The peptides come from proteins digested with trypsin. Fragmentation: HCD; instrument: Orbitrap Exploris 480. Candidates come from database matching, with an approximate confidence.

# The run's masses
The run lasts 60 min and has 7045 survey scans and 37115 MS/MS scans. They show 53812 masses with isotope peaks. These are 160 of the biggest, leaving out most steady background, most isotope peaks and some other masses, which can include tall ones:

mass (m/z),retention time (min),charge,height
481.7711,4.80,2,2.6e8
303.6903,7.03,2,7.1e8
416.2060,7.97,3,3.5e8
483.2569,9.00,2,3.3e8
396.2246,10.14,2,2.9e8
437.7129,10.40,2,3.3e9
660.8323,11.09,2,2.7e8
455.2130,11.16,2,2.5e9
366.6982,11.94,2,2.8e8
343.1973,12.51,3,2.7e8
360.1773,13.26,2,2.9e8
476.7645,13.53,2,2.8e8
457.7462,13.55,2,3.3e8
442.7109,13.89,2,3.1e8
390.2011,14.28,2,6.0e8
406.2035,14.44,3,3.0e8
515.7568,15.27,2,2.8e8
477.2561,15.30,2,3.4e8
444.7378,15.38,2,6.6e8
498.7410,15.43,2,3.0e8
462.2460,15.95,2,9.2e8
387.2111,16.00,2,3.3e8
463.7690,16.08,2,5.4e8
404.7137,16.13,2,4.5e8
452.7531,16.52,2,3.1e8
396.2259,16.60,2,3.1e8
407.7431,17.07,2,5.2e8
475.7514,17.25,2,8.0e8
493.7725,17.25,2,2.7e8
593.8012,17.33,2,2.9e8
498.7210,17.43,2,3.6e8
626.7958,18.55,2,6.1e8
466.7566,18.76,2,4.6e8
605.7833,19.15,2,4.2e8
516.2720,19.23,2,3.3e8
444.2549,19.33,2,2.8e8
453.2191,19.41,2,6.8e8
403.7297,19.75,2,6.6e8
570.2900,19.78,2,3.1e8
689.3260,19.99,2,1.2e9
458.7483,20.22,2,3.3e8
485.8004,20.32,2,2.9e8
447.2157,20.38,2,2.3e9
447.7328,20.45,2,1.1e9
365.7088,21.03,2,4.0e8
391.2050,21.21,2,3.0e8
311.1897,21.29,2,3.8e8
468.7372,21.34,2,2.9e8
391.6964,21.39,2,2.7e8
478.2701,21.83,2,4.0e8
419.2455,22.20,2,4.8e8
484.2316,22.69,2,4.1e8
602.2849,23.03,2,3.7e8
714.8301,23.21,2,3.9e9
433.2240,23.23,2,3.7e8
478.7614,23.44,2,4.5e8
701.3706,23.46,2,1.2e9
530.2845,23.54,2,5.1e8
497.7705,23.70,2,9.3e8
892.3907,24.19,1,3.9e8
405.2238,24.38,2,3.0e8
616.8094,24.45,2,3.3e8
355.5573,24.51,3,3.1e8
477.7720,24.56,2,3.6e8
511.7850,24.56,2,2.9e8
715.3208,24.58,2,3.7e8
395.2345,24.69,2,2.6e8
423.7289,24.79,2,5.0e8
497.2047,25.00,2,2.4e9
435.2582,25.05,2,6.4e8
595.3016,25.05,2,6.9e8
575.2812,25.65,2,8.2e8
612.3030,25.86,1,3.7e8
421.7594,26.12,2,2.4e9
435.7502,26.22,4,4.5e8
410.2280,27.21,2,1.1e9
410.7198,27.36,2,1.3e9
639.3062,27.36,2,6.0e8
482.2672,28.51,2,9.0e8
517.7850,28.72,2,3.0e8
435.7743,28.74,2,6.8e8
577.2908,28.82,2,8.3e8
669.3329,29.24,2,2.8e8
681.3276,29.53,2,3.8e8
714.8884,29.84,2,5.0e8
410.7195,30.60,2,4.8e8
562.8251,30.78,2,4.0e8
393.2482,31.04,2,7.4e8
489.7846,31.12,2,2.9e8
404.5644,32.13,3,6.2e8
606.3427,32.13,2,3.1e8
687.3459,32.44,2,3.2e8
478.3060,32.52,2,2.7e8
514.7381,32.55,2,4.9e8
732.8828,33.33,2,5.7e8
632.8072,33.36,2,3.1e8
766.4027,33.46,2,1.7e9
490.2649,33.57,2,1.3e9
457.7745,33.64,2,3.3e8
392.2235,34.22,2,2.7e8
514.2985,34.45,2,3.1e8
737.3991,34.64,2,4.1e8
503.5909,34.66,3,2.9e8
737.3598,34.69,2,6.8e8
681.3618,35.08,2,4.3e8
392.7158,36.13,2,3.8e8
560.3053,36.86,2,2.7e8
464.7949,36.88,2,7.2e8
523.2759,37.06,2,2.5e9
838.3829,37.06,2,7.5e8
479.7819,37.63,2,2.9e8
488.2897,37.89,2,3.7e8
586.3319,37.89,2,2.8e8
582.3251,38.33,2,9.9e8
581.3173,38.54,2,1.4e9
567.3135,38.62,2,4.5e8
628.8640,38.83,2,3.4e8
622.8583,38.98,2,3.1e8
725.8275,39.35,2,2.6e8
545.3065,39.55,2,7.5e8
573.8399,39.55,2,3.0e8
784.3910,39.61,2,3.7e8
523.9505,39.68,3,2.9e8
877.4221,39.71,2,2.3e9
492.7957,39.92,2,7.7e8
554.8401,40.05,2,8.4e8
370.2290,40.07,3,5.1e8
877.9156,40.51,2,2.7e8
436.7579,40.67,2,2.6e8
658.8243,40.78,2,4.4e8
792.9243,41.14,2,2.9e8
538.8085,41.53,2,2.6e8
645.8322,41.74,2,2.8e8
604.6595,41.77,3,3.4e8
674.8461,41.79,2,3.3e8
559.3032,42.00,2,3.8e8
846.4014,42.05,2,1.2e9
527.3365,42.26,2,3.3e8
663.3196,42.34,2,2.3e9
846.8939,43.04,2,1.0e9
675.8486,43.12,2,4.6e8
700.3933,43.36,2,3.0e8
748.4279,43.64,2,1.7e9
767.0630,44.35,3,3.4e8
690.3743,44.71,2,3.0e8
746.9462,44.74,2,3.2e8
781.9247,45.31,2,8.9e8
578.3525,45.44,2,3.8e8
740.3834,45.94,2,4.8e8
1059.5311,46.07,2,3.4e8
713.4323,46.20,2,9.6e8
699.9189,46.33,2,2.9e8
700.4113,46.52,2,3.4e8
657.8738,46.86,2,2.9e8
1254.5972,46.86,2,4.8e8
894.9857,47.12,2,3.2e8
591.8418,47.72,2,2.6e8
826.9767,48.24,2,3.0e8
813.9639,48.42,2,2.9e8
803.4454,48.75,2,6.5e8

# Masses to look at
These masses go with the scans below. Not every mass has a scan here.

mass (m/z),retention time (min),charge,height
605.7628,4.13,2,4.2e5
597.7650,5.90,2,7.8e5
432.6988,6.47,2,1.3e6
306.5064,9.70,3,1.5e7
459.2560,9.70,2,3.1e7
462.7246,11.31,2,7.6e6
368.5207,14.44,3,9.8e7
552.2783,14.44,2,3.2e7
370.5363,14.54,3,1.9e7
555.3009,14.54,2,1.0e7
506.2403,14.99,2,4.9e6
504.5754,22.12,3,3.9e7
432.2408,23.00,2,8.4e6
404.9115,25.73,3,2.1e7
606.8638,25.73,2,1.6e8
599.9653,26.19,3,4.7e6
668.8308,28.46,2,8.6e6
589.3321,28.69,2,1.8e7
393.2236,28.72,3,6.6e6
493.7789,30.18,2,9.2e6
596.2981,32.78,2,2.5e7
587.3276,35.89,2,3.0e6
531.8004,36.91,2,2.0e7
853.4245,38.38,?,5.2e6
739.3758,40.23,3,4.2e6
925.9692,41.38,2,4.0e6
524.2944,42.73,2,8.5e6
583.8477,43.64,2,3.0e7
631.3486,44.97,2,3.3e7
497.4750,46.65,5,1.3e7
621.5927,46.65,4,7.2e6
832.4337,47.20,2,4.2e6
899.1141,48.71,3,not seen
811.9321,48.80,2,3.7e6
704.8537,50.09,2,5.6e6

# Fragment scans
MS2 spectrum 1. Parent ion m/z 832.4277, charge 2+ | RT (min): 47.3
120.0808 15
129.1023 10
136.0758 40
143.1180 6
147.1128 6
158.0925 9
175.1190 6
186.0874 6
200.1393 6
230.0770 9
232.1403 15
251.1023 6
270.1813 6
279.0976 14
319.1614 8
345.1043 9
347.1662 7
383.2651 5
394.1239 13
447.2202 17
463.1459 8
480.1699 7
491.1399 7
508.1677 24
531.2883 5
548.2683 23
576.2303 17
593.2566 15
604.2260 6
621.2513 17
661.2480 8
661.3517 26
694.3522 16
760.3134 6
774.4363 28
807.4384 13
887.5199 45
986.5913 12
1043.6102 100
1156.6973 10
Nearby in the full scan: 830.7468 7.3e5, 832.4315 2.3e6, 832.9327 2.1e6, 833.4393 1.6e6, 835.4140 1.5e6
Candidates:
- YDDNIGVIILTGAGDK (prob. 0.99)
Ions assigned: y1-H2O at 129.1023; immonium Y at 136.0758; y1 at 147.1128; internal GAG at 186.0874; internal DN at 230.0770; a2 at 251.1023; internal IGV at 270.1813; b2 at 279.0976; y3 at 319.1614; internal DDN at 345.1043; internal IGVI at 383.2651; b3 at 394.1239; y5 at 447.2202; a4 at 480.1699; b4-NH3 at 491.1399; b4 at 508.1677; y6 at 548.2683; a5 at 593.2566; b5-NH3 at 604.2260; b5 at 621.2513; b6-NH3 at 661.2480; y7 at 661.3517; b7-NH3 at 760.3134; y8 at 774.4363; y9 at 887.5199; y10 at 986.5913; y11 at 1043.6102; y12 at 1156.6973

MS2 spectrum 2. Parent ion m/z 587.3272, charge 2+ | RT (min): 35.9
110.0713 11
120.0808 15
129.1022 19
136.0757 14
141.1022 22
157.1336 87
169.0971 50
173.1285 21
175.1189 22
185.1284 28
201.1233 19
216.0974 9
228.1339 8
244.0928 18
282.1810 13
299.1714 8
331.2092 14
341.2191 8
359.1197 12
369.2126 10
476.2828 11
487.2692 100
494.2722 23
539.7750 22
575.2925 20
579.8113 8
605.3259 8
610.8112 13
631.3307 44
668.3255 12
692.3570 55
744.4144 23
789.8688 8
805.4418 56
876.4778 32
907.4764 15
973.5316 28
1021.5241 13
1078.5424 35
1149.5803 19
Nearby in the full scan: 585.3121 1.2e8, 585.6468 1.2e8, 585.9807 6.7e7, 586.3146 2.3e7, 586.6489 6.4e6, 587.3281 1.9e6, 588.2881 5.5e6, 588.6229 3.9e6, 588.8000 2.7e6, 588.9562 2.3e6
Candidates:
- LSPALSELSTR (prob. 0.99)
Ions assigned: a2 at 173.1285; y1 at 175.1189; b2 at 201.1233; internal PAL at 282.1810; a4 at 341.2191; b4 at 369.2126; y4 at 476.2828; y9^2 at 487.2692; y5 at 605.3259; y6 at 692.3570; y7 at 805.4418; y8 at 876.4778; y9 at 973.5316
Apparently also in the isolation window: AINEDAAGNYIHYGVR, 3+, precursor 588.29. Ions: b2 at 185.1284; b3 at 299.1714; y3 at 331.2092; y4 at 494.2722; y5 at 631.3307; y6 at 744.4144; y7 at 907.4764; y8 at 1021.5241; y9 at 1078.5424; y10 at 1149.5803

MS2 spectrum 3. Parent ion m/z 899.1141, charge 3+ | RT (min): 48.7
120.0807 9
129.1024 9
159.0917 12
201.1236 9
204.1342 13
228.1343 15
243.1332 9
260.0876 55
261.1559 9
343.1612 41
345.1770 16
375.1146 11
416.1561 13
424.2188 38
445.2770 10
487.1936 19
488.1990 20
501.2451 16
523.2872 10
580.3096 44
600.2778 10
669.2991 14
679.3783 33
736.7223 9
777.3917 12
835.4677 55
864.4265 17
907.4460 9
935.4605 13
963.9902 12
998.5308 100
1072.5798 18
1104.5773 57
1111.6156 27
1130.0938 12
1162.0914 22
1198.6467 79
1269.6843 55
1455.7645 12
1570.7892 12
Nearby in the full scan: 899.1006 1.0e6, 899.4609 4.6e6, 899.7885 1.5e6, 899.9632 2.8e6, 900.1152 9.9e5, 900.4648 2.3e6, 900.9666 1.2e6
Candidates:
- SGDIDPAIIFHLHDTLGM[+15.9949]SVDAINK (prob. 0.90)
Ions assigned: immonium F at 120.0807; y1-H2O at 129.1024; b3 at 260.0876; y2 at 261.1559; y4 at 445.2770; b5 at 488.1990; y16^2 at 907.4460; y17^2 at 963.9902; y20-CH4SO^2 at 1072.5798; y20^2 at 1104.5773; y21-CH4SO^2 at 1130.0938; y21^2 at 1162.0914
Apparently also in the isolation window: INDWASIYGVVGVGYGK, 2+, precursor 899.46. Ions: y2 at 204.1342; b2 at 228.1343; b3 at 343.1612; y4 at 424.2188; y5 at 523.2872; y6 at 580.3096; b5 at 600.2778; y7 at 679.3783; y9 at 835.4677; y10 at 998.5308; y11 at 1111.6156; y12 at 1198.6467; y13 at 1269.6843; y14 at 1455.7645; y15 at 1570.7892

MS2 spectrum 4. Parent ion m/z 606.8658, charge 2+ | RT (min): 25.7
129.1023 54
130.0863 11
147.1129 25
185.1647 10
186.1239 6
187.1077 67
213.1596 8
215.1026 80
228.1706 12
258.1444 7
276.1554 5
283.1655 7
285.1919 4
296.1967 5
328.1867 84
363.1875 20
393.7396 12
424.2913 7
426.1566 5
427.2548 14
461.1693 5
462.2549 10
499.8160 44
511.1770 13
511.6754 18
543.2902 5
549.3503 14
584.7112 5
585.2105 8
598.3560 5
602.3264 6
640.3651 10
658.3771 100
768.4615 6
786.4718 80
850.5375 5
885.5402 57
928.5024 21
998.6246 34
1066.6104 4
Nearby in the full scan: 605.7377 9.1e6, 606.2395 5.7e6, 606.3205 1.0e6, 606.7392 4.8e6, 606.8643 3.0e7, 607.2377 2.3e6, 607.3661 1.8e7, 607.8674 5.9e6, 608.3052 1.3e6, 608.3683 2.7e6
Candidates:
- DVLVKPVVSEK (prob. 0.99)
Ions assigned: y1-H2O at 129.1023; y1-NH3 at 130.0863; y1 at 147.1129; internal VL-CO at 185.1647; a2 at 187.1077; internal VL at 213.1596; b2 at 215.1026; internal VK at 228.1706; y2-H2O at 258.1444; y2 at 276.1554; internal PVV at 296.1967; b3 at 328.1867; y3 at 363.1875; y7^2 at 393.7396; internal VKPV at 424.2913; b4 at 427.2548; y4 at 462.2549; y9^2 at 499.8160; y10^2 at 549.3503; precursor-NH3^2 at 598.3560; y6-H2O at 640.3651; y6 at 658.3771; y7-H2O at 768.4615; y7 at 786.4718; b8 at 850.5375; y8 at 885.5402; y9 at 998.6246; b10 at 1066.6104

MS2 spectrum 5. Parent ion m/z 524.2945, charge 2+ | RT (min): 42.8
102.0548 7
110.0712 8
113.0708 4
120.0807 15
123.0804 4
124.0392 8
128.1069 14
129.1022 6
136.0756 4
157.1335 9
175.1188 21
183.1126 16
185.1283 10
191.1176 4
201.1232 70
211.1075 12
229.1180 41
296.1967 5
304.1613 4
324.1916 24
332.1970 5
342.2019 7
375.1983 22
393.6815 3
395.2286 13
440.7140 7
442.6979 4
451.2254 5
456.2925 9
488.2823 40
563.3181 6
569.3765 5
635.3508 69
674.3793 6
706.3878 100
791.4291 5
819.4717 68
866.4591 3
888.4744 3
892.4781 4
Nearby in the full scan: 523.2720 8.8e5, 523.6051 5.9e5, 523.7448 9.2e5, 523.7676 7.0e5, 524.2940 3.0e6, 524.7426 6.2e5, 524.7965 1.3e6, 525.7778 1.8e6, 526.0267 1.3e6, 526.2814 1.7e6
Candidates:
- EVIAFLAER (prob. 0.99)
Ions assigned: a1 at 102.0548; immonium F at 120.0807; internal IA-CO at 157.1335; y1 at 175.1188; internal IA at 185.1283; a2 at 201.1232; b2-H2O at 211.1075; b2 at 229.1180; y2 at 304.1613; b3-H2O at 324.1916; internal IAF at 332.1970; b3 at 342.2019; y3 at 375.1983; b4-H2O at 395.2286; y4 at 488.2823; y5 at 635.3508; y6 at 706.3878; y7 at 819.4717

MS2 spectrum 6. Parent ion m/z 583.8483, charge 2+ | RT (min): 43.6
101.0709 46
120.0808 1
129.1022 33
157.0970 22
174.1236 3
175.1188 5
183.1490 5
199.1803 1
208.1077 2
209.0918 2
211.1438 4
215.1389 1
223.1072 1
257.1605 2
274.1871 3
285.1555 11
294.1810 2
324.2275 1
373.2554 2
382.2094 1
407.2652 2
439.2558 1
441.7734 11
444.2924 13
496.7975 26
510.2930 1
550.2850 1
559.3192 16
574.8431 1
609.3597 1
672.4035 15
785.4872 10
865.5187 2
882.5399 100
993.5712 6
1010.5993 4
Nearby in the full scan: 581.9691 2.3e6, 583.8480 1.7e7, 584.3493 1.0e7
Candidates:
- GVQPLLDAVVR (prob. 0.99)
Ions assigned: immonium Q at 101.0709; a2 at 129.1022; b2 at 157.0970; y1 at 175.1188; internal PL-CO at 183.1490; internal PL at 211.1438; a3 at 257.1605; y2 at 274.1871; b3 at 285.1555; internal PLL at 324.2275; y3 at 373.2554; b4 at 382.2094; internal PLLD at 439.2558; y8^2 at 441.7734; y4 at 444.2924; y9-H2O^2 at 496.7975; internal PLLDA at 510.2930; y5 at 559.3192; precursor-H2O^2 at 574.8431; internal PLLDAV at 609.3597; y6 at 672.4035; y7 at 785.4872; y8-NH3 at 865.5187; y8 at 882.5399; y9-NH3 at 993.5712; y9 at 1010.5993

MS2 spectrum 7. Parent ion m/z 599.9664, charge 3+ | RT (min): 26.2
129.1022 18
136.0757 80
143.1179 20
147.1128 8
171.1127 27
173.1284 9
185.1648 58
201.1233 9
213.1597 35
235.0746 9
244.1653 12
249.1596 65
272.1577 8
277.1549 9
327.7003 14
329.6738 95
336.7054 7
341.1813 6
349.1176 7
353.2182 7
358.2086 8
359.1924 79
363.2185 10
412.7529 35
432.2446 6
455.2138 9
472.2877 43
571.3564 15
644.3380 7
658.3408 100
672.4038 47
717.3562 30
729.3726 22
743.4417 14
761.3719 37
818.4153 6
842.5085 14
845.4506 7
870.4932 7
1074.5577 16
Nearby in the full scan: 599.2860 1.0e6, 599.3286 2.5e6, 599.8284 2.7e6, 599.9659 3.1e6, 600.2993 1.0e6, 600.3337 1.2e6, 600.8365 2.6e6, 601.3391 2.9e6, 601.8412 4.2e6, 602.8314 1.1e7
Candidates:
- YISM[+15.9949]NVTQKPFDNPK (prob. 0.99)
Ions assigned: y1-H2O at 129.1022; immonium Y at 136.0757; y1 at 147.1128; y2 at 244.1653; a2 at 249.1596; b2 at 277.1549; y3-NH3 at 341.1813; internal SM[+15.9949]N at 349.1176; y3 at 358.2086; y11^2 at 644.3380; y6 at 717.3562; y13-CH4SO^2 at 729.3726; y13^2 at 761.3719; y7 at 845.4506; y9 at 1074.5577

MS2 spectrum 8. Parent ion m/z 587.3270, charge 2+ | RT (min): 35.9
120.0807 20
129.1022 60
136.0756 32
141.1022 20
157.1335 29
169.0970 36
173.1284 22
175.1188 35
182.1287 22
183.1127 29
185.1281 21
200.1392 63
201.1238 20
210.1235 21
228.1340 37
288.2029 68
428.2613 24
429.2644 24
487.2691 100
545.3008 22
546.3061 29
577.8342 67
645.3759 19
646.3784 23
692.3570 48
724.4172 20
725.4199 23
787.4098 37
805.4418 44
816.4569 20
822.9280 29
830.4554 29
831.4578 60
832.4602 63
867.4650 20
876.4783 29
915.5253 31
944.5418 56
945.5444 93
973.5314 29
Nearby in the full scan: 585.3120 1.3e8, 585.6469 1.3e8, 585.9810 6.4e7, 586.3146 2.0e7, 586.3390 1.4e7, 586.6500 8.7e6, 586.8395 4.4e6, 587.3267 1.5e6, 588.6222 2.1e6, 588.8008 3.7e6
The same precursor as scan 2 and at about the same time. The peaks in common include that scan's b2, y1, y6, y7, y8, y9 and y9^2.
Candidates:
- LSPALSELSTR (prob. 0.99)
Ions assigned: a2 at 173.1284; y1 at 175.1188; b2-H2O at 183.1127; b2 at 201.1238; y9^2 at 487.2691; y6 at 692.3570; y7 at 805.4418; y8 at 876.4783; y9 at 973.5314

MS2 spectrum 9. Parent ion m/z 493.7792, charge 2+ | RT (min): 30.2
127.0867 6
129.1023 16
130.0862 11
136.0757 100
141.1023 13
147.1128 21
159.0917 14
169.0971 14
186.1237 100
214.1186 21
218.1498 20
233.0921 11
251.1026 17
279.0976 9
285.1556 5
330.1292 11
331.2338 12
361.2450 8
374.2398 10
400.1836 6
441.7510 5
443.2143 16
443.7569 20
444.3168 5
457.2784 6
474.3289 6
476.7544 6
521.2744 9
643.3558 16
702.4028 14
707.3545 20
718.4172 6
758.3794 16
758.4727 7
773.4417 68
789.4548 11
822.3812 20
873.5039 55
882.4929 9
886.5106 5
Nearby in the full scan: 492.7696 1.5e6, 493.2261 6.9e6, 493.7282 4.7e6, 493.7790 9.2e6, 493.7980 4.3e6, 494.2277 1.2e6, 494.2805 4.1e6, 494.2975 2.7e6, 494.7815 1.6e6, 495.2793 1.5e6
Candidates:
- NVAEEIIAK (prob. 0.99)
Ions assigned: y1-H2O at 129.1023; y1-NH3 at 130.0862; y1 at 147.1128; a2 at 186.1237; b2 at 214.1186; y2 at 218.1498; b3 at 285.1556; internal AEE at 330.1292; y3 at 331.2338; internal AEEI at 443.2143; y4 at 444.3168; y6 at 702.4028; y7 at 773.4417
Apparently also in the isolation window: YDWM[+15.9949]GVAK, 2+, precursor 493.23. Ions: b2 at 279.0976; y4 at 374.2398; y5 at 521.2744; y6 at 707.3545; y7 at 822.3812

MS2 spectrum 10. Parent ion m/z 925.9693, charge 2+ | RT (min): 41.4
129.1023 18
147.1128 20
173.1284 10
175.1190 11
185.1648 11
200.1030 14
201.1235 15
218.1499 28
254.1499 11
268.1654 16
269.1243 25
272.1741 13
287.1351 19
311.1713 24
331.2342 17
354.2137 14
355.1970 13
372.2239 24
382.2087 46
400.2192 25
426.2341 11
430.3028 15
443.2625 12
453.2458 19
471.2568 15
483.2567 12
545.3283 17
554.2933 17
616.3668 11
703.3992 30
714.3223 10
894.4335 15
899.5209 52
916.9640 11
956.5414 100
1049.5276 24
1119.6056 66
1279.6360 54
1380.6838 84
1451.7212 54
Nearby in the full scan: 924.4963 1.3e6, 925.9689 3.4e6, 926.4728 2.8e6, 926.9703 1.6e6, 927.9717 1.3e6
Candidates:
- AGASLATC[+57.0215]YGPVSADVIAK (prob. 0.99)
Ions assigned: y1-H2O at 129.1023; y1 at 147.1128; b3 at 200.1030; y2-NH3 at 201.1235; y2 at 218.1499; internal GPV at 254.1499; b4-H2O at 269.1243; b4 at 287.1351; y3 at 331.2342; internal PVSA at 355.1970; a5 at 372.2239; b5-H2O at 382.2087; b5 at 400.2192; y4 at 430.3028; a6 at 443.2625; b6-H2O at 453.2458; b6 at 471.2568; y5 at 545.3283; b7-H2O at 554.2933; y6 at 616.3668; y7 at 703.3992; b8-H2O at 714.3223; y9 at 899.5209; precursor-H2O^2 at 916.9640; y10 at 956.5414; y11 at 1119.6056; y12 at 1279.6360; y13 at 1380.6838; y14 at 1451.7212

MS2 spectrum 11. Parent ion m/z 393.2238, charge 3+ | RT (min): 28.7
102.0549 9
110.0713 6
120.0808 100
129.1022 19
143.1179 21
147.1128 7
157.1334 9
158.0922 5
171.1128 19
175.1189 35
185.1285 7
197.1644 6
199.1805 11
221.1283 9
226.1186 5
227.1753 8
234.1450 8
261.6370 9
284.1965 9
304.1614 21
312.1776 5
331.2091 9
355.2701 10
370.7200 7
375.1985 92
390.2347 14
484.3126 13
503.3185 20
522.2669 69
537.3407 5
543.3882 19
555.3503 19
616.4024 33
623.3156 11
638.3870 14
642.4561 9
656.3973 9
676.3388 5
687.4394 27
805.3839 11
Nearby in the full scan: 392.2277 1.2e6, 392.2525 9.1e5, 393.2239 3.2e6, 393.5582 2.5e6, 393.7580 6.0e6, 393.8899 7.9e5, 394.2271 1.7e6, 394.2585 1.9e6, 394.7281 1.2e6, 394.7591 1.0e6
Candidates:
- KLIEATFAER (prob. 0.99)
Ions assigned: immonium E at 102.0549; immonium F at 120.0808; y1-NH3 at 158.0922; y1 at 175.1189; internal LI-CO at 199.1805; internal LI at 227.1753; b4-NH3^2 at 234.1450; y4^2 at 261.6370; y2 at 304.1614; b3 at 355.2701; y3 at 375.1985; b4 at 484.3126; y4 at 522.2669; b5-H2O at 537.3407; b5 at 555.3503; y5 at 623.3156; b6-H2O at 638.3870; b6 at 656.3973; y6-H2O at 676.3388; y7-H2O at 805.3839

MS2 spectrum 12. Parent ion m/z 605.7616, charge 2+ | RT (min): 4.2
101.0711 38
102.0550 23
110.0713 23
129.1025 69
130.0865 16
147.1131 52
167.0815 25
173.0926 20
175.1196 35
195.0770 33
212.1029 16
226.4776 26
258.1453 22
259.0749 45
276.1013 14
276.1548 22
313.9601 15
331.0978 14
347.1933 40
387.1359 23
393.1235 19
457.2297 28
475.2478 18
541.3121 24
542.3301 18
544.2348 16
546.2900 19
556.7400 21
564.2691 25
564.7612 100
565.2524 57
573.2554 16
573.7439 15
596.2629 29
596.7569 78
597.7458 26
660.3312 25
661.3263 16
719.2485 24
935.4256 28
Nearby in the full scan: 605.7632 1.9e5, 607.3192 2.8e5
Candidates:
- QM[+15.9949]QM[+15.9949]NAQAEK (prob. 0.99)
Ions assigned: a1 at 101.0711; immonium E at 102.0550; y1-H2O at 129.1025; y1-NH3 at 130.0865; y1 at 147.1131; b2-CH4SO at 212.1029; y2-H2O at 258.1453; b2-NH3 at 259.0749; b2 at 276.1013; y2 at 276.1548; y3 at 347.1933; b3-NH3 at 387.1359; y4 at 475.2478; y5 at 546.2900; precursor-H2O^2 at 596.7569; y6 at 660.3312; b6-NH3 at 719.2485; y8 at 935.4256

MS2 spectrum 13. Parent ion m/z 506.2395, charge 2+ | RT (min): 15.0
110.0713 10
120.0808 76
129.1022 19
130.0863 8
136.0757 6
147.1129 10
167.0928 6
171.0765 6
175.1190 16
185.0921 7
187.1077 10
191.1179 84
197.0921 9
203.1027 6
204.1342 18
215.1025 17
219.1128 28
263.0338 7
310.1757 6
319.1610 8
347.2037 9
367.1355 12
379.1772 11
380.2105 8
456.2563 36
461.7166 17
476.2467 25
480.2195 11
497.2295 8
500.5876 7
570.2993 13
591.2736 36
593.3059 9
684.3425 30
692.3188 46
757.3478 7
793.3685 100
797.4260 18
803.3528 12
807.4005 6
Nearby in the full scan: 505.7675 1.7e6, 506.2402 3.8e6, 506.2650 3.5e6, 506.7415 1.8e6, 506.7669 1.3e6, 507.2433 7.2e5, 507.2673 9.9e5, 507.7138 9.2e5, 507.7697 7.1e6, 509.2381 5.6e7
Candidates:
- AFTTDEATR (prob. 0.99)
Ions assigned: immonium F at 120.0808; y1 at 175.1190; internal TT-H2O at 185.0921; a2 at 191.1179; internal TT at 203.1027; b2 at 219.1128; y3 at 347.2037; y8-H2O^2 at 461.7166; y4 at 476.2467; y5 at 591.2736; y6 at 692.3188; y7 at 793.3685

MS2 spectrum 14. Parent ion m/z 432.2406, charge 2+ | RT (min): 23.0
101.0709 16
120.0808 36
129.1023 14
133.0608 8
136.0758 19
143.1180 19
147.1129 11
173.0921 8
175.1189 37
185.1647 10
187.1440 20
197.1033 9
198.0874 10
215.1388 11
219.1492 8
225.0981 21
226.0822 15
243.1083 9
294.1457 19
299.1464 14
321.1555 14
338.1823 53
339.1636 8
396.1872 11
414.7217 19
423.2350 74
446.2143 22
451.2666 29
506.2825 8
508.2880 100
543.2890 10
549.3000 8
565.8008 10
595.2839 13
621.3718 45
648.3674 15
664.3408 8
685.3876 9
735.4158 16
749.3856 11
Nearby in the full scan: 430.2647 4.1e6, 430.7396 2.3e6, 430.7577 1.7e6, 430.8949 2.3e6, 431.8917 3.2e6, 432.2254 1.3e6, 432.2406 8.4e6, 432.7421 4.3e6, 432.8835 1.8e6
Candidates:
- QNLGIYR (prob. 0.99)
Ions assigned: a1 at 101.0709; immonium Y at 136.0758; y1 at 175.1189; b2-H2O at 225.0981; b2-NH3 at 226.0822; b2 at 243.1083; y2-NH3 at 321.1555; y2 at 338.1823; b3-NH3 at 339.1636; b4-NH3 at 396.1872; precursor-H2O^2 at 423.2350; y3 at 451.2666; y4 at 508.2880; y5 at 621.3718; y6 at 735.4158

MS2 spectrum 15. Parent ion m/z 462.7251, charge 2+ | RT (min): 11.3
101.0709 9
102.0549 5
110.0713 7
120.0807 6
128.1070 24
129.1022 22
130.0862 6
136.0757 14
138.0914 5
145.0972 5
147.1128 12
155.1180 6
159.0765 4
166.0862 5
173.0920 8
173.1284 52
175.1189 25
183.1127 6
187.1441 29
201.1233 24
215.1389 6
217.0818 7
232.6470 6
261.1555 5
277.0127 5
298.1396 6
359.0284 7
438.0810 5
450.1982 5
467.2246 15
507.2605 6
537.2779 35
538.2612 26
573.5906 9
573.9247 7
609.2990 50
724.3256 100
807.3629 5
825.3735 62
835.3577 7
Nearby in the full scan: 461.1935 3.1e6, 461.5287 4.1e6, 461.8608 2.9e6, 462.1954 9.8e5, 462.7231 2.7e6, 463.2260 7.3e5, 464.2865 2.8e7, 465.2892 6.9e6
Candidates:
- VTDAAYER (prob. 0.99)
Ions assigned: immonium E at 102.0549; immonium Y at 136.0757; a2 at 173.1284; y1 at 175.1189; b2-H2O at 183.1127; b2 at 201.1233; internal TD at 217.0818; b3-H2O at 298.1396; y3-NH3 at 450.1982; y3 at 467.2246; y4 at 538.2612; y5 at 609.2990; y6 at 724.3256; y7-H2O at 807.3629; y7 at 825.3735

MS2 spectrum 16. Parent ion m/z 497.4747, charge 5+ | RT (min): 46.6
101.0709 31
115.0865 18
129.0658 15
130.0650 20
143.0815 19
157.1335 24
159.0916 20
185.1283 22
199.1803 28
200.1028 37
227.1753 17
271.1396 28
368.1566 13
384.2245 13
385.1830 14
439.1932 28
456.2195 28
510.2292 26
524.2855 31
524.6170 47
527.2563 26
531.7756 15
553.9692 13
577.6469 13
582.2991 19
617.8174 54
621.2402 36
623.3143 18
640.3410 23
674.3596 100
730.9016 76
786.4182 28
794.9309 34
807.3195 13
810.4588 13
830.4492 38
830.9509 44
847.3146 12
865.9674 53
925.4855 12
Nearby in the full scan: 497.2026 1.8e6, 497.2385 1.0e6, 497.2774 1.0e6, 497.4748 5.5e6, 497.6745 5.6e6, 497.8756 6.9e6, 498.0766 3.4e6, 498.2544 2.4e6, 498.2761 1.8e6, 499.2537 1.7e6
Candidates:
- AGAANAALLAAQILATHDKELHQR (prob. 0.99)
Ions assigned: a2 at 101.0709; internal AA-CO at 115.0865; b2 at 129.0658; internal AA at 143.0815; internal AL-CO at 157.1335; internal AL at 185.1283; internal LL-CO at 199.1803; b3 at 200.1028; internal LL at 227.1753; b4 at 271.1396; b5-NH3 at 368.1566; internal LAAQ at 384.2245; b5 at 385.1830; b6-NH3 at 439.1932; b6 at 456.2195; b7-NH3 at 510.2292; b7 at 527.2563; y8^2 at 531.7756; y14^3 at 553.9692; y15^3 at 577.6469; y9^2 at 582.2991; y10^2 at 617.8174; b8-NH3 at 623.3143; b8 at 640.3410; y11^2 at 674.3596; y12^2 at 730.9016; y13-NH3^2 at 786.4182; y13^2 at 794.9309; y6 at 810.4588; y14^2 at 830.4492; y14^2 M+1 at 830.9509; y15^2 at 865.9674; y7 at 925.4855

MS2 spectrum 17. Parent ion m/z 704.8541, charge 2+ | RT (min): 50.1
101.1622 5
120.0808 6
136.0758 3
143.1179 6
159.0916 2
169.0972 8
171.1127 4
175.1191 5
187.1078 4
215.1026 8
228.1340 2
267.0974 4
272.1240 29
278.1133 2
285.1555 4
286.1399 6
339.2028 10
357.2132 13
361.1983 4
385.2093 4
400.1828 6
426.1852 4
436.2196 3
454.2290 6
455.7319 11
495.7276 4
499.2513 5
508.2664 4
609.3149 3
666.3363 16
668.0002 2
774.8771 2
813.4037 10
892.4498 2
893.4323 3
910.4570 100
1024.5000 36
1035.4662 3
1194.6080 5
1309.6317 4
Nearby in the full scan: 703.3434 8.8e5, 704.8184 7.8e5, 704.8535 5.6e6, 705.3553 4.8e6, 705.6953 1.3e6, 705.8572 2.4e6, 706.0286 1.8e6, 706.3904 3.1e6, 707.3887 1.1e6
Candidates:
- VDGLNPFGTFWR (prob. 0.99)
Ions assigned: immonium F at 120.0808; internal GL-CO at 143.1179; immonium W at 159.0916; internal GL at 171.1127; y1 at 175.1191; a2 at 187.1078; b2 at 215.1026; internal LN at 228.1340; b3 at 272.1240; internal GLN at 285.1555; internal DGL at 286.1399; a4 at 357.2132; y2 at 361.1983; b4 at 385.2093; internal DGLN at 400.1828; y7^2 at 455.7319; b5 at 499.2513; y3 at 508.2664; y4 at 609.3149; y5 at 666.3363; y6 at 813.4037; y7-H2O at 892.4498; y7-NH3 at 893.4323; y7 at 910.4570; y8 at 1024.5000; y10 at 1194.6080; y11 at 1309.6317

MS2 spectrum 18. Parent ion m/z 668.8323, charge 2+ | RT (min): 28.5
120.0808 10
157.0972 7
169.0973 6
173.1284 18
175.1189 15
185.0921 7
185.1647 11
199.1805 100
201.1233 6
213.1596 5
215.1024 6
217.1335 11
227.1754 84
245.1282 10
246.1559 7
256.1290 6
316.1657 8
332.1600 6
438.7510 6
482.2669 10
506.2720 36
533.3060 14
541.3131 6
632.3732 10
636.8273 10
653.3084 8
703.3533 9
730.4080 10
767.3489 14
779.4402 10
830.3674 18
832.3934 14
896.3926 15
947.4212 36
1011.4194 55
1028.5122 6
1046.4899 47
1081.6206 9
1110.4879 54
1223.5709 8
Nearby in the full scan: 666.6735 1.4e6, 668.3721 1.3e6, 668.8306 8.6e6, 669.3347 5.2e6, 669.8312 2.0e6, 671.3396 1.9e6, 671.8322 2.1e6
Candidates:
- ILVDENM[+15.9949]PYAR (prob. 0.99)
Ions assigned: y1 at 175.1189; internal LV-CO at 185.1647; a2 at 199.1805; internal LV at 213.1596; internal VD at 215.1024; b2 at 227.1754; y2 at 246.1559; internal PYA at 332.1600; y4 at 506.2720; y5 at 653.3084; y6-CH4SO at 703.3533; y6 at 767.3489; y7-CH4SO at 832.3934; y7 at 896.3926; y8-CH4SO at 947.4212; y8 at 1011.4194; y9-CH4SO at 1046.4899; y9 at 1110.4879; y10 at 1223.5709

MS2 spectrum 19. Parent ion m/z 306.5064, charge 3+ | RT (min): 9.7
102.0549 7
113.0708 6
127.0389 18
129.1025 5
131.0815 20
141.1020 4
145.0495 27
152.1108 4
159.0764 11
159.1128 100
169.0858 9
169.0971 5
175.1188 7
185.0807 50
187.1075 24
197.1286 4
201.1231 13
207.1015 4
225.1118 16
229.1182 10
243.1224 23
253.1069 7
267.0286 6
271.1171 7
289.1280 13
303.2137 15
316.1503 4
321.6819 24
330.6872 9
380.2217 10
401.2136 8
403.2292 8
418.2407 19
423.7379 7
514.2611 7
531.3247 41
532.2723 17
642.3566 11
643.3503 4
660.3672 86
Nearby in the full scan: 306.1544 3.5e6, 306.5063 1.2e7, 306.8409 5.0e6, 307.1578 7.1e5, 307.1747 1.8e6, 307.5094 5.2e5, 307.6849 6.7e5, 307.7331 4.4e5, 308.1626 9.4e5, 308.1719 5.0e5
Candidates:
- ASVEIDRK (prob. 0.99)
Ions assigned: immonium E at 102.0549; y1-H2O at 129.1025; a2 at 131.0815; y2^2 at 152.1108; b2 at 159.0764; internal SV-CO at 159.1128; internal SV-H2O at 169.0971; internal SV at 187.1075; internal VE-CO at 201.1231; internal VE at 229.1182; y2 at 303.2137; internal SVE at 316.1503; y5-H2O^2 at 321.6819; y5^2 at 330.6872; y6^2 at 380.2217; y3-NH3 at 401.2136; y3 at 418.2407; y7^2 at 423.7379; internal EIDR at 514.2611; y4 at 531.3247; y5-H2O at 642.3566; y5 at 660.3672

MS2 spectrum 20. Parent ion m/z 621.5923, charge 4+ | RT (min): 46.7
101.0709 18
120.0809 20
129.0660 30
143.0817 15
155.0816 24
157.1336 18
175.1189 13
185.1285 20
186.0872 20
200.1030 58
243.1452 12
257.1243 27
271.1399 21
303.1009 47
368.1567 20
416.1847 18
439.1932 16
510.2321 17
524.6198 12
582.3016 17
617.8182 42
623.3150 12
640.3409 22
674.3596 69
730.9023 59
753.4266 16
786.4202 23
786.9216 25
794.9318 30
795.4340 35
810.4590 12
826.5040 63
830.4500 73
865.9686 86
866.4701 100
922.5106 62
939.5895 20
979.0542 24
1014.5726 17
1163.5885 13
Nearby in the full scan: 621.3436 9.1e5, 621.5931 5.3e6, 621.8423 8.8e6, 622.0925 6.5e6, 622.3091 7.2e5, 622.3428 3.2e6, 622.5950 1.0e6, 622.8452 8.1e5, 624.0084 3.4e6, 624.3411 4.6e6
Same neutral mass as scan 16, at another charge and at about the same time. Recurring here: scan 16's y6, y9^2, y10^2, y11^2, y12^2, y13^2, y14^2 and y15^2.
Candidates:
- AGAANAALLAAQILATHDKELHQR (prob. 0.99)
Ions assigned: a2 at 101.0709; b2 at 129.0660; internal AA at 143.0817; internal AL-CO at 157.1336; y1 at 175.1189; internal AL at 185.1285; internal AN at 186.0872; b3 at 200.1030; a4 at 243.1452; internal AAN at 257.1243; b4 at 271.1399; b5-NH3 at 368.1567; b6-NH3 at 439.1932; b7-NH3 at 510.2321; y9^2 at 582.3016; y10^2 at 617.8182; b8-NH3 at 623.3150; b8 at 640.3409; y11^2 at 674.3596; y12^2 at 730.9023; b9 at 753.4266; y13-NH3^2 at 786.4202; y13-NH3^2 M+1 at 786.9216; y13^2 at 794.9318; y13^2 M+1 at 795.4340; y6 at 810.4590; y14^2 at 830.4500; y15^2 at 865.9686; y15^2 M+1 at 866.4701; y16^2 at 922.5106; y17^2 at 979.0542; y18^2 at 1014.5726; y9 at 1163.5885

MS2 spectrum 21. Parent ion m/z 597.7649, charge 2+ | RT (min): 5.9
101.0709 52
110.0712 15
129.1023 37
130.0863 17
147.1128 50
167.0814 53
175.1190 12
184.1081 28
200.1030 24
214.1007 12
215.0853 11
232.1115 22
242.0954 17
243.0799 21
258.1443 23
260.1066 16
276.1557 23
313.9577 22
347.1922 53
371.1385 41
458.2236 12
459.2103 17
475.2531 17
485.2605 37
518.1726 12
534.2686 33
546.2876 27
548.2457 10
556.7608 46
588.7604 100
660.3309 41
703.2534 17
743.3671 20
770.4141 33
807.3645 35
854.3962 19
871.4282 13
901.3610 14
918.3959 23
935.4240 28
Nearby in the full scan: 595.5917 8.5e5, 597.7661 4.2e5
Compared with scan 12, the neutral mass is about 15.99 Da lighter. Shared peaks include scan 12's y1, y2, y3, y4, y5, y6 and y8. Moved by the same mass: scan 12's b2 to 260.1066.
Candidates:
- QMQM[+15.9949]NAQAEK (prob. 0.99)
Ions assigned: a1 at 101.0709; y1-H2O at 129.1023; y1-NH3 at 130.0863; y1 at 147.1128; internal AQ at 200.1030; a2 at 232.1115; b2-H2O at 242.0954; b2-NH3 at 243.0799; y2-H2O at 258.1443; b2 at 260.1066; y2 at 276.1557; y3 at 347.1922; b3-NH3 at 371.1385; y4-NH3 at 458.2236; y8-H2O^2 at 459.2103; y4 at 475.2531; b4-NH3 at 518.1726; y5 at 546.2876; precursor-H2O^2 at 588.7604; y6 at 660.3309; b6-NH3 at 703.2534; y7-CH4SO at 743.3671; y7 at 807.3645; y8-CH4SO at 871.4282; b8-H2O at 901.3610; y8-NH3 at 918.3959; y8 at 935.4240

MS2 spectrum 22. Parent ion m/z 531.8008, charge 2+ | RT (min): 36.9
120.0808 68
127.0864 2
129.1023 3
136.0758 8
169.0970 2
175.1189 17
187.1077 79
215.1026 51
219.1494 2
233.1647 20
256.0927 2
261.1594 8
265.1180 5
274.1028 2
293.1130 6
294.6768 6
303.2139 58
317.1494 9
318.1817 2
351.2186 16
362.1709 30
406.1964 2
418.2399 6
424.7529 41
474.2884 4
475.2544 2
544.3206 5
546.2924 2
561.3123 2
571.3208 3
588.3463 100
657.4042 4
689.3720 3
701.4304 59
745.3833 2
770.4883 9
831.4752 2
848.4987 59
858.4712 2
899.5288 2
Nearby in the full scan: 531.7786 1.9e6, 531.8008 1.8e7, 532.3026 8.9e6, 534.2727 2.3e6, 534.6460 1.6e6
Candidates:
- DVFLGLDKR (prob. 0.99)
Ions assigned: immonium F at 120.0808; y1 at 175.1189; a2 at 187.1077; b2 at 215.1026; internal FL-CO at 233.1647; internal FL at 261.1594; y5^2 at 294.6768; y2 at 303.2139; internal FLG at 318.1817; y6^2 at 351.2186; b3 at 362.1709; y3 at 418.2399; y7^2 at 424.7529; y8^2 at 474.2884; b4 at 475.2544; y5-NH3 at 571.3208; y5 at 588.3463; y6 at 701.4304; y7-NH3 at 831.4752; y7 at 848.4987

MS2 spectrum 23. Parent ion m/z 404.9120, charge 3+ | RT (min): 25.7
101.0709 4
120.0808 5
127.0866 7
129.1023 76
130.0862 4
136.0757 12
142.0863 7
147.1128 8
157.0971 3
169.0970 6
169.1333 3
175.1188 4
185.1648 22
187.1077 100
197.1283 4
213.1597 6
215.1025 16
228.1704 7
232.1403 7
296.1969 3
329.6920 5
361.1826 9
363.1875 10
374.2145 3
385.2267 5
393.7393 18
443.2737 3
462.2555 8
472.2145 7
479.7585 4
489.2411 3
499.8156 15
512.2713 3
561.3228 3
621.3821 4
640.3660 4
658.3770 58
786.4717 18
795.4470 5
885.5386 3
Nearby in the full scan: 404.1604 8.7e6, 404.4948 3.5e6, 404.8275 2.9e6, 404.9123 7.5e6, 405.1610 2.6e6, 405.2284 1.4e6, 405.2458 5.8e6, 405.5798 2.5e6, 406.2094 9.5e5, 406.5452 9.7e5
Same neutral mass as scan 4, in a different charge state and at about the same time. The peaks in common include scan 4's y1, y3, y4, y6, y7, y7^2, y8 and y9^2.
Candidates:
- DVLVKPVVSEK (prob. 0.99)
Ions assigned: y1-H2O at 129.1023; y1-NH3 at 130.0862; y1 at 147.1128; internal PV-CO at 169.1333; internal VL-CO at 185.1648; a2 at 187.1077; internal PV at 197.1283; internal VL at 213.1597; b2 at 215.1025; internal VK at 228.1704; internal PVV at 296.1969; y6^2 at 329.6920; y3 at 363.1875; y7-NH3^2 at 385.2267; y7^2 at 393.7393; y8^2 at 443.2737; y4 at 462.2555; y9^2 at 499.8156; internal PVVSE at 512.2713; y5 at 561.3228; y6-H2O at 640.3660; y6 at 658.3770; y7 at 786.4717; y8 at 885.5386

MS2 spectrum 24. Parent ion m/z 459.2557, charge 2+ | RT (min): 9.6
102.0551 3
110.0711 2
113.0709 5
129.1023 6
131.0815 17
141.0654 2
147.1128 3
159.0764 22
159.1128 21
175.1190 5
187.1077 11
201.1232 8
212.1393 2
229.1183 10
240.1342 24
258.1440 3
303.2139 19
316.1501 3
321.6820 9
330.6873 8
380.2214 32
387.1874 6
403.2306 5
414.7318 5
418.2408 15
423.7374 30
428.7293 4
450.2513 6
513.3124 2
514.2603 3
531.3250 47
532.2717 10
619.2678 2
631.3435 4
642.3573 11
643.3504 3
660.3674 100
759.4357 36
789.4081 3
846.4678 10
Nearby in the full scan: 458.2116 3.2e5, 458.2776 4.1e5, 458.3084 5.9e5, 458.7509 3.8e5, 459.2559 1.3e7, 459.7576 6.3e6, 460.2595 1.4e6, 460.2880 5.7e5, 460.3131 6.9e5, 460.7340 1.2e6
Same neutral mass as scan 19, at another charge and at about the same time. Shared peaks include scan 19's b2, y2, y3, y4, y5, y5^2, y6^2 and y7^2.
Candidates:
- ASVEIDRK (prob. 0.99)
Ions assigned: immonium E at 102.0551; y1-H2O at 129.1023; a2 at 131.0815; b2-H2O at 141.0654; y1 at 147.1128; b2 at 159.0764; internal SV-CO at 159.1128; internal SV at 187.1077; internal VE-CO at 201.1232; internal VE at 229.1183; b3-H2O at 240.1342; b3 at 258.1440; y2 at 303.2139; internal SVE at 316.1501; y5-H2O^2 at 321.6820; y5^2 at 330.6873; y6^2 at 380.2214; b4 at 387.1874; y7-H2O^2 at 414.7318; y3 at 418.2408; y7^2 at 423.7374; precursor-H2O^2 at 450.2513; y4-H2O at 513.3124; internal EIDR at 514.2603; y4 at 531.3250; y5-H2O at 642.3573; y5 at 660.3674; y6 at 759.4357; y7 at 846.4678

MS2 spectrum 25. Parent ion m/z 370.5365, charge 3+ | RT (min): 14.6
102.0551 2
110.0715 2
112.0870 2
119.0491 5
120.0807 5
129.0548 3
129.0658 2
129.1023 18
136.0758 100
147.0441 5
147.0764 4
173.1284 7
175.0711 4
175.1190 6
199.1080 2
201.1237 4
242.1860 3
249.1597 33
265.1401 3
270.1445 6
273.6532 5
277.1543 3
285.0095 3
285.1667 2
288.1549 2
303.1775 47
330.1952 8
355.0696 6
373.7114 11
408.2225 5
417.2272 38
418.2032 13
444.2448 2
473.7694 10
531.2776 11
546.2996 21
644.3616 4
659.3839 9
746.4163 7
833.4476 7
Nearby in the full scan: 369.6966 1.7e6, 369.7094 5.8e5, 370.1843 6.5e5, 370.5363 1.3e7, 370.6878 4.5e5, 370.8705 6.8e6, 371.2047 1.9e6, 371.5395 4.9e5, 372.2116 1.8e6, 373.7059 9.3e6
Candidates:
- YISSLKDQR (prob. 0.99)
Ions assigned: immonium R-NH3 at 112.0870; immonium Y at 136.0758; internal SS-CO at 147.0764; internal IS-CO at 173.1284; internal SS at 175.0711; y1 at 175.1190; internal IS at 201.1237; internal LK at 242.1860; a2 at 249.1597; y4-NH3^2 at 265.1401; internal ISS-H2O at 270.1445; y4^2 at 273.6532; b2 at 277.1543; y2-H2O at 285.1667; internal ISS at 288.1549; y2 at 303.1775; y5^2 at 330.1952; y6^2 at 373.7114; y7-H2O^2 at 408.2225; y7^2 at 417.2272; y3 at 418.2032; internal SLKD at 444.2448; y8^2 at 473.7694; y4 at 546.2996; y5 at 659.3839; y6 at 746.4163; y7 at 833.4476

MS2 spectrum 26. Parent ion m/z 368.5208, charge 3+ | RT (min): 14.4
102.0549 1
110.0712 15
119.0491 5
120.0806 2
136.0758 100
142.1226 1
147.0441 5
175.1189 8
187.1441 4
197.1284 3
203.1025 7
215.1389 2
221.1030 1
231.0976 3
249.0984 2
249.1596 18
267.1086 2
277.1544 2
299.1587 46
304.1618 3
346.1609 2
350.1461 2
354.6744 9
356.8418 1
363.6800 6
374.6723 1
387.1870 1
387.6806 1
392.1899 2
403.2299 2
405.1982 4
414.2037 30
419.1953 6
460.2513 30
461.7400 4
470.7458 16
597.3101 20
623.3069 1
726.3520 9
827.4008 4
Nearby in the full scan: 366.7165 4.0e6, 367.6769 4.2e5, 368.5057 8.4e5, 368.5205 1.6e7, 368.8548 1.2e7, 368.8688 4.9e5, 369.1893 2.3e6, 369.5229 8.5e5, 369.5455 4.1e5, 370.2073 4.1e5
Candidates:
- YLTEHGVER (prob. 0.99)
Ions assigned: immonium E at 102.0549; immonium H at 110.0712; immonium Y at 136.0758; y1 at 175.1189; internal LT-CO at 187.1441; internal LT-H2O at 197.1284; internal TE-CO at 203.1025; internal LT at 215.1389; internal TE at 231.0976; internal EH-H2O at 249.0984; a2 at 249.1596; internal EH at 267.1086; b2 at 277.1544; y5^2 at 299.1587; y2 at 304.1618; y6-H2O^2 at 354.6744; y6^2 at 363.6800; y3 at 403.2299; y7-H2O^2 at 405.1982; y7^2 at 414.2037; y4 at 460.2513; y8-H2O^2 at 461.7400; y8^2 at 470.7458; y5 at 597.3101; y6 at 726.3520; y7 at 827.4008

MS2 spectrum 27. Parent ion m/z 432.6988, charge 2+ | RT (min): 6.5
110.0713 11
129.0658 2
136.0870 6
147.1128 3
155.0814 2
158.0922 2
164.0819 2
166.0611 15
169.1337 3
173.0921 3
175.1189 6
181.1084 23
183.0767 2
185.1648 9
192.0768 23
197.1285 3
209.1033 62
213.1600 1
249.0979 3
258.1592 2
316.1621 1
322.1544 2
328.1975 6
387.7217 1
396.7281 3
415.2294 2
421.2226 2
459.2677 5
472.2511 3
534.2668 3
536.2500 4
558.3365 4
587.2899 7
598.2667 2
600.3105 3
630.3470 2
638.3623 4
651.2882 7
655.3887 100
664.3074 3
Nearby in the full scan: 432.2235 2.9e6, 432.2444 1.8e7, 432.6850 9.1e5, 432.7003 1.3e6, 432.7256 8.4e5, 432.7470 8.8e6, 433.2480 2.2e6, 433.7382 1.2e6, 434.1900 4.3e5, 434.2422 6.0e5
Candidates:
- EAGADVM[+15.9949]R (prob. 0.90)
Ions assigned: y1-NH3 at 158.0922; a2 at 173.0921; y1 at 175.1189; b2-H2O at 183.0767; y2 at 322.1544; y3 at 421.2226; y4-CH4SO at 472.2511; y4 at 536.2500; y6-CH4SO at 600.3105; y6 at 664.3074

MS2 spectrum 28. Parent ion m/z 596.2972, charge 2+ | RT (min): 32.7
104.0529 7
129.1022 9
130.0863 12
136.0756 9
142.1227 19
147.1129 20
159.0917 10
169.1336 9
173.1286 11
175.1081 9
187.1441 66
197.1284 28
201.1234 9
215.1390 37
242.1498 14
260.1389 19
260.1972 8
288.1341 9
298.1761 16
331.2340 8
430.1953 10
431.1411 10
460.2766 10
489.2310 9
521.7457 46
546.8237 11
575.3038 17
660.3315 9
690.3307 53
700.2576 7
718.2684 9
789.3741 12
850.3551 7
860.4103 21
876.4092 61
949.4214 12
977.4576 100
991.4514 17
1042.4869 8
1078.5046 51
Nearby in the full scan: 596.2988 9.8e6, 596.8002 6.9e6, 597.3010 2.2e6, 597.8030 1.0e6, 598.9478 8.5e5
Candidates:
- ITTWDDEAIK (prob. 0.99)
Ions assigned: y1-H2O at 129.1022; y1-NH3 at 130.0863; y1 at 147.1129; immonium W at 159.0917; a2 at 187.1441; b2-H2O at 197.1284; b2 at 215.1390; internal TW-CO at 260.1389; y2 at 260.1972; internal TW at 288.1341; b3-H2O at 298.1761; y3 at 331.2340; y7-NH3^2 at 430.1953; internal DDEA at 431.1411; y4 at 460.2766; y8^2 at 489.2310; y5 at 575.3038; y6 at 690.3307; y7 at 876.4092; y8 at 977.4576; y9 at 1078.5046

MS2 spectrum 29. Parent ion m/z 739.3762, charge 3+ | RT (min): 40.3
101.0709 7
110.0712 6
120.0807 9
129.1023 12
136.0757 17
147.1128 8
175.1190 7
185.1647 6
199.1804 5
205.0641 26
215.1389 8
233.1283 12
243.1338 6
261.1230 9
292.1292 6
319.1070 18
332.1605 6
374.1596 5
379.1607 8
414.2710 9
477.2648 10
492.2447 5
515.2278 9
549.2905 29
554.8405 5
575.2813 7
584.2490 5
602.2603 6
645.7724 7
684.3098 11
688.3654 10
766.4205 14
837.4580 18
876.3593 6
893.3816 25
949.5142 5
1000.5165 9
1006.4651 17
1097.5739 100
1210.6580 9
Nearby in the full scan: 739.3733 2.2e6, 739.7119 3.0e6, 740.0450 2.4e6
Candidates:
- M[+15.9949]GNPVSYQIIPYAGGTHPVAK (prob. 0.99)
Ions assigned: immonium Q at 101.0709; immonium H at 110.0712; y1-H2O at 129.1023; immonium Y at 136.0757; y1 at 147.1128; b2 at 205.0641; internal PY-CO at 233.1283; internal PY at 261.1230; internal YQ at 292.1292; b3 at 319.1070; internal PYA at 332.1605; internal SYQ at 379.1607; y4 at 414.2710; internal SYQI at 492.2447; b5 at 515.2278; y11^2 at 549.2905; internal PVSYQ at 575.2813; b6-H2O at 584.2490; b6 at 602.2603; internal PVSYQI at 688.3654; y8 at 766.4205; y9 at 837.4580; b8-NH3 at 876.3593; b8 at 893.3816; y18^2 at 949.5142; y10 at 1000.5165; b9 at 1006.4651; y11 at 1097.5739; y12 at 1210.6580

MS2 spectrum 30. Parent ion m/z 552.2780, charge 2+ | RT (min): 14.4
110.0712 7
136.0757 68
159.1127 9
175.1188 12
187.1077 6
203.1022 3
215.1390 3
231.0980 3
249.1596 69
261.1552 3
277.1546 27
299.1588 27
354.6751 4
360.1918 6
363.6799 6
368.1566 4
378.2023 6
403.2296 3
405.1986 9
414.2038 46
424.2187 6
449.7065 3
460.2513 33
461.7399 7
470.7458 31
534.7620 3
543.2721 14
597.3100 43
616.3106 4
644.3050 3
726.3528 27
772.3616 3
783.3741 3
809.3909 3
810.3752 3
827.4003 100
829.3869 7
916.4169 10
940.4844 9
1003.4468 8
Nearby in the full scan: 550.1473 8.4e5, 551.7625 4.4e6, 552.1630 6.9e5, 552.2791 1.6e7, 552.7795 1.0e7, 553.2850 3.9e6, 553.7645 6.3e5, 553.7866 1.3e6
Same neutral mass as scan 26, at another charge and at about the same time. Recurring here: that scan's y4, y5, y5^2, y6, y6^2, y7, y7^2 and y8^2.
Candidates:
- YLTEHGVER (prob. 0.99)
Ions assigned: immonium H at 110.0712; immonium Y at 136.0757; y1 at 175.1188; internal TE-CO at 203.1022; internal LT at 215.1390; internal TE at 231.0980; a2 at 249.1596; b2 at 277.1546; y5^2 at 299.1588; y6-H2O^2 at 354.6751; b3-H2O at 360.1918; y6^2 at 363.6799; internal TEH at 368.1566; b3 at 378.2023; y3 at 403.2296; y7-H2O^2 at 405.1986; y7^2 at 414.2038; y4 at 460.2513; y8-H2O^2 at 461.7399; y8^2 at 470.7458; precursor-H2O^2 at 543.2721; y5 at 597.3100; a5 at 616.3106; b5 at 644.3050; y6 at 726.3528; y7-H2O at 809.3909; y7-NH3 at 810.3752; y7 at 827.4003; y8 at 940.4844
Apparently also in the isolation window: VSSGGYQYGGK, 2+, precursor 551.76. Ions: b2 at 187.1077; y3 at 261.1552; y4 at 424.2187; y7 at 772.3616; y8 at 829.3869; y9 at 916.4169; y10 at 1003.4468

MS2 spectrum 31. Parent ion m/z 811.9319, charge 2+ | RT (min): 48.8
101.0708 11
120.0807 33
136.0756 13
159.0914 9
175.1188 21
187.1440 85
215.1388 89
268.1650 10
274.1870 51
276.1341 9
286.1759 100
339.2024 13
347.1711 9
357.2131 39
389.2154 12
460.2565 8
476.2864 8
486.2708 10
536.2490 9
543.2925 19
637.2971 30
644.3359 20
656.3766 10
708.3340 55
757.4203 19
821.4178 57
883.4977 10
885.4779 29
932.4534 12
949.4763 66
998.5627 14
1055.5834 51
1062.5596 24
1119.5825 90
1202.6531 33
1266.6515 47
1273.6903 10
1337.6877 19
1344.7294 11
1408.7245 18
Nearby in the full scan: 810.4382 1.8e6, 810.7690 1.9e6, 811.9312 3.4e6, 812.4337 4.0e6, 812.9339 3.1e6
Candidates:
- TLAAFGLQLATM[+15.9949]DVR (prob. 0.99)
Ions assigned: immonium Q at 101.0708; immonium F at 120.0807; y1 at 175.1188; a2 at 187.1440; b2 at 215.1388; b3-H2O at 268.1650; y2 at 274.1870; internal AFG at 276.1341; b3 at 286.1759; b4-H2O at 339.2024; internal AAFG at 347.1711; b4 at 357.2131; y3 at 389.2154; b5-H2O at 486.2708; y4 at 536.2490; b6-H2O at 543.2925; y5 at 637.2971; y6-CH4SO at 644.3359; b7-H2O at 656.3766; y6 at 708.3340; y7-CH4SO at 757.4203; y7 at 821.4178; y8-CH4SO at 885.4779; y8-NH3 at 932.4534; y8 at 949.4763; y9-CH4SO at 998.5627; y10-CH4SO at 1055.5834; y9 at 1062.5596; y10 at 1119.5825; y11-CH4SO at 1202.6531; y11 at 1266.6515; y12-CH4SO at 1273.6903; y12 at 1337.6877; y13-CH4SO at 1344.7294; y13 at 1408.7245

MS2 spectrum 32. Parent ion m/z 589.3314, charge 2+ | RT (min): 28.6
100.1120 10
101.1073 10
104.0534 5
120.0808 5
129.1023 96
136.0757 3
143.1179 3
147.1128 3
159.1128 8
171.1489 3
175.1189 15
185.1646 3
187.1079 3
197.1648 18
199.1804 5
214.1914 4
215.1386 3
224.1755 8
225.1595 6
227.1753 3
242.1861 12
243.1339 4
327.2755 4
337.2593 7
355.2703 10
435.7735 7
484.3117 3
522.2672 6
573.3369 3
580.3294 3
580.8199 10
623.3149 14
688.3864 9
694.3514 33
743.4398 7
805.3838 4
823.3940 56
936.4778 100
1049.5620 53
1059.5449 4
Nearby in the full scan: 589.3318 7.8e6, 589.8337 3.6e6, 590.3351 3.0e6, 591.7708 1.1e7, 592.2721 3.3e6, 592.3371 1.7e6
Same neutral mass as scan 11, at another charge and at about the same time. The peaks in common include that scan's b3, b4, y1, y4 and y5.
Candidates:
- KLIEATFAER (prob. 0.99)
Ions assigned: a1 at 101.1073; immonium F at 120.0808; y1 at 175.1189; internal LI-CO at 199.1804; a2 at 214.1914; internal IE-CO at 215.1386; b2-H2O at 224.1755; b2-NH3 at 225.1595; internal LI at 227.1753; b2 at 242.1861; internal IE at 243.1339; a3 at 327.2755; b3-H2O at 337.2593; b3 at 355.2703; b4 at 484.3117; y4 at 522.2672; precursor-H2O^2 at 580.3294; precursor-NH3^2 at 580.8199; y5 at 623.3149; y6 at 694.3514; y7-H2O at 805.3838; y7 at 823.3940; y8 at 936.4778; y9 at 1049.5620

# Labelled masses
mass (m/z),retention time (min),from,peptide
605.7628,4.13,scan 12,QM[+15.9949]QM[+15.9949]NAQAEK
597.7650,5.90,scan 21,QMQM[+15.9949]NAQAEK
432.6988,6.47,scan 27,EAGADVM[+15.9949]R
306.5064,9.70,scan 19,ASVEIDRK
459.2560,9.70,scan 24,ASVEIDRK
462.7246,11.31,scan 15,VTDAAYER
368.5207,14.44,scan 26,YLTEHGVER
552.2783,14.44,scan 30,YLTEHGVER
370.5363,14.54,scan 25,YISSLKDQR
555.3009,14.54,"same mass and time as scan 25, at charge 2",YISSLKDQR
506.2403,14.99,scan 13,AFTTDEATR
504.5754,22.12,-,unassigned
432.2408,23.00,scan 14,QNLGIYR
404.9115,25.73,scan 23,DVLVKPVVSEK
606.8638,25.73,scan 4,DVLVKPVVSEK
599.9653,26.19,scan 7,YISM[+15.9949]NVTQKPFDNPK
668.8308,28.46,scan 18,ILVDENM[+15.9949]PYAR
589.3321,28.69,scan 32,KLIEATFAER
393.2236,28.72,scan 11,KLIEATFAER
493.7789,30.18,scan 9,NVAEEIIAK
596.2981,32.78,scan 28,ITTWDDEAIK
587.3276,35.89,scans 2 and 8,LSPALSELSTR
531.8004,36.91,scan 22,DVFLGLDKR
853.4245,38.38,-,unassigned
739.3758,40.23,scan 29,M[+15.9949]GNPVSYQIIPYAGGTHPVAK
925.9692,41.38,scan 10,AGASLATC[+57.0215]YGPVSADVIAK
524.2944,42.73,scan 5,EVIAFLAER
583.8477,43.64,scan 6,GVQPLLDAVVR
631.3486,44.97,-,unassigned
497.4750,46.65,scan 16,AGAANAALLAAQILATHDKELHQR
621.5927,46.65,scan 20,AGAANAALLAAQILATHDKELHQR
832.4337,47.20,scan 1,YDDNIGVIILTGAGDK
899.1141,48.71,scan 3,SGDIDPAIIFHLHDTLGM[+15.9949]SVDAINK
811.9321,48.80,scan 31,TLAAFGLQLATM[+15.9949]DVR
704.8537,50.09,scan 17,VDGLNPFGTFWR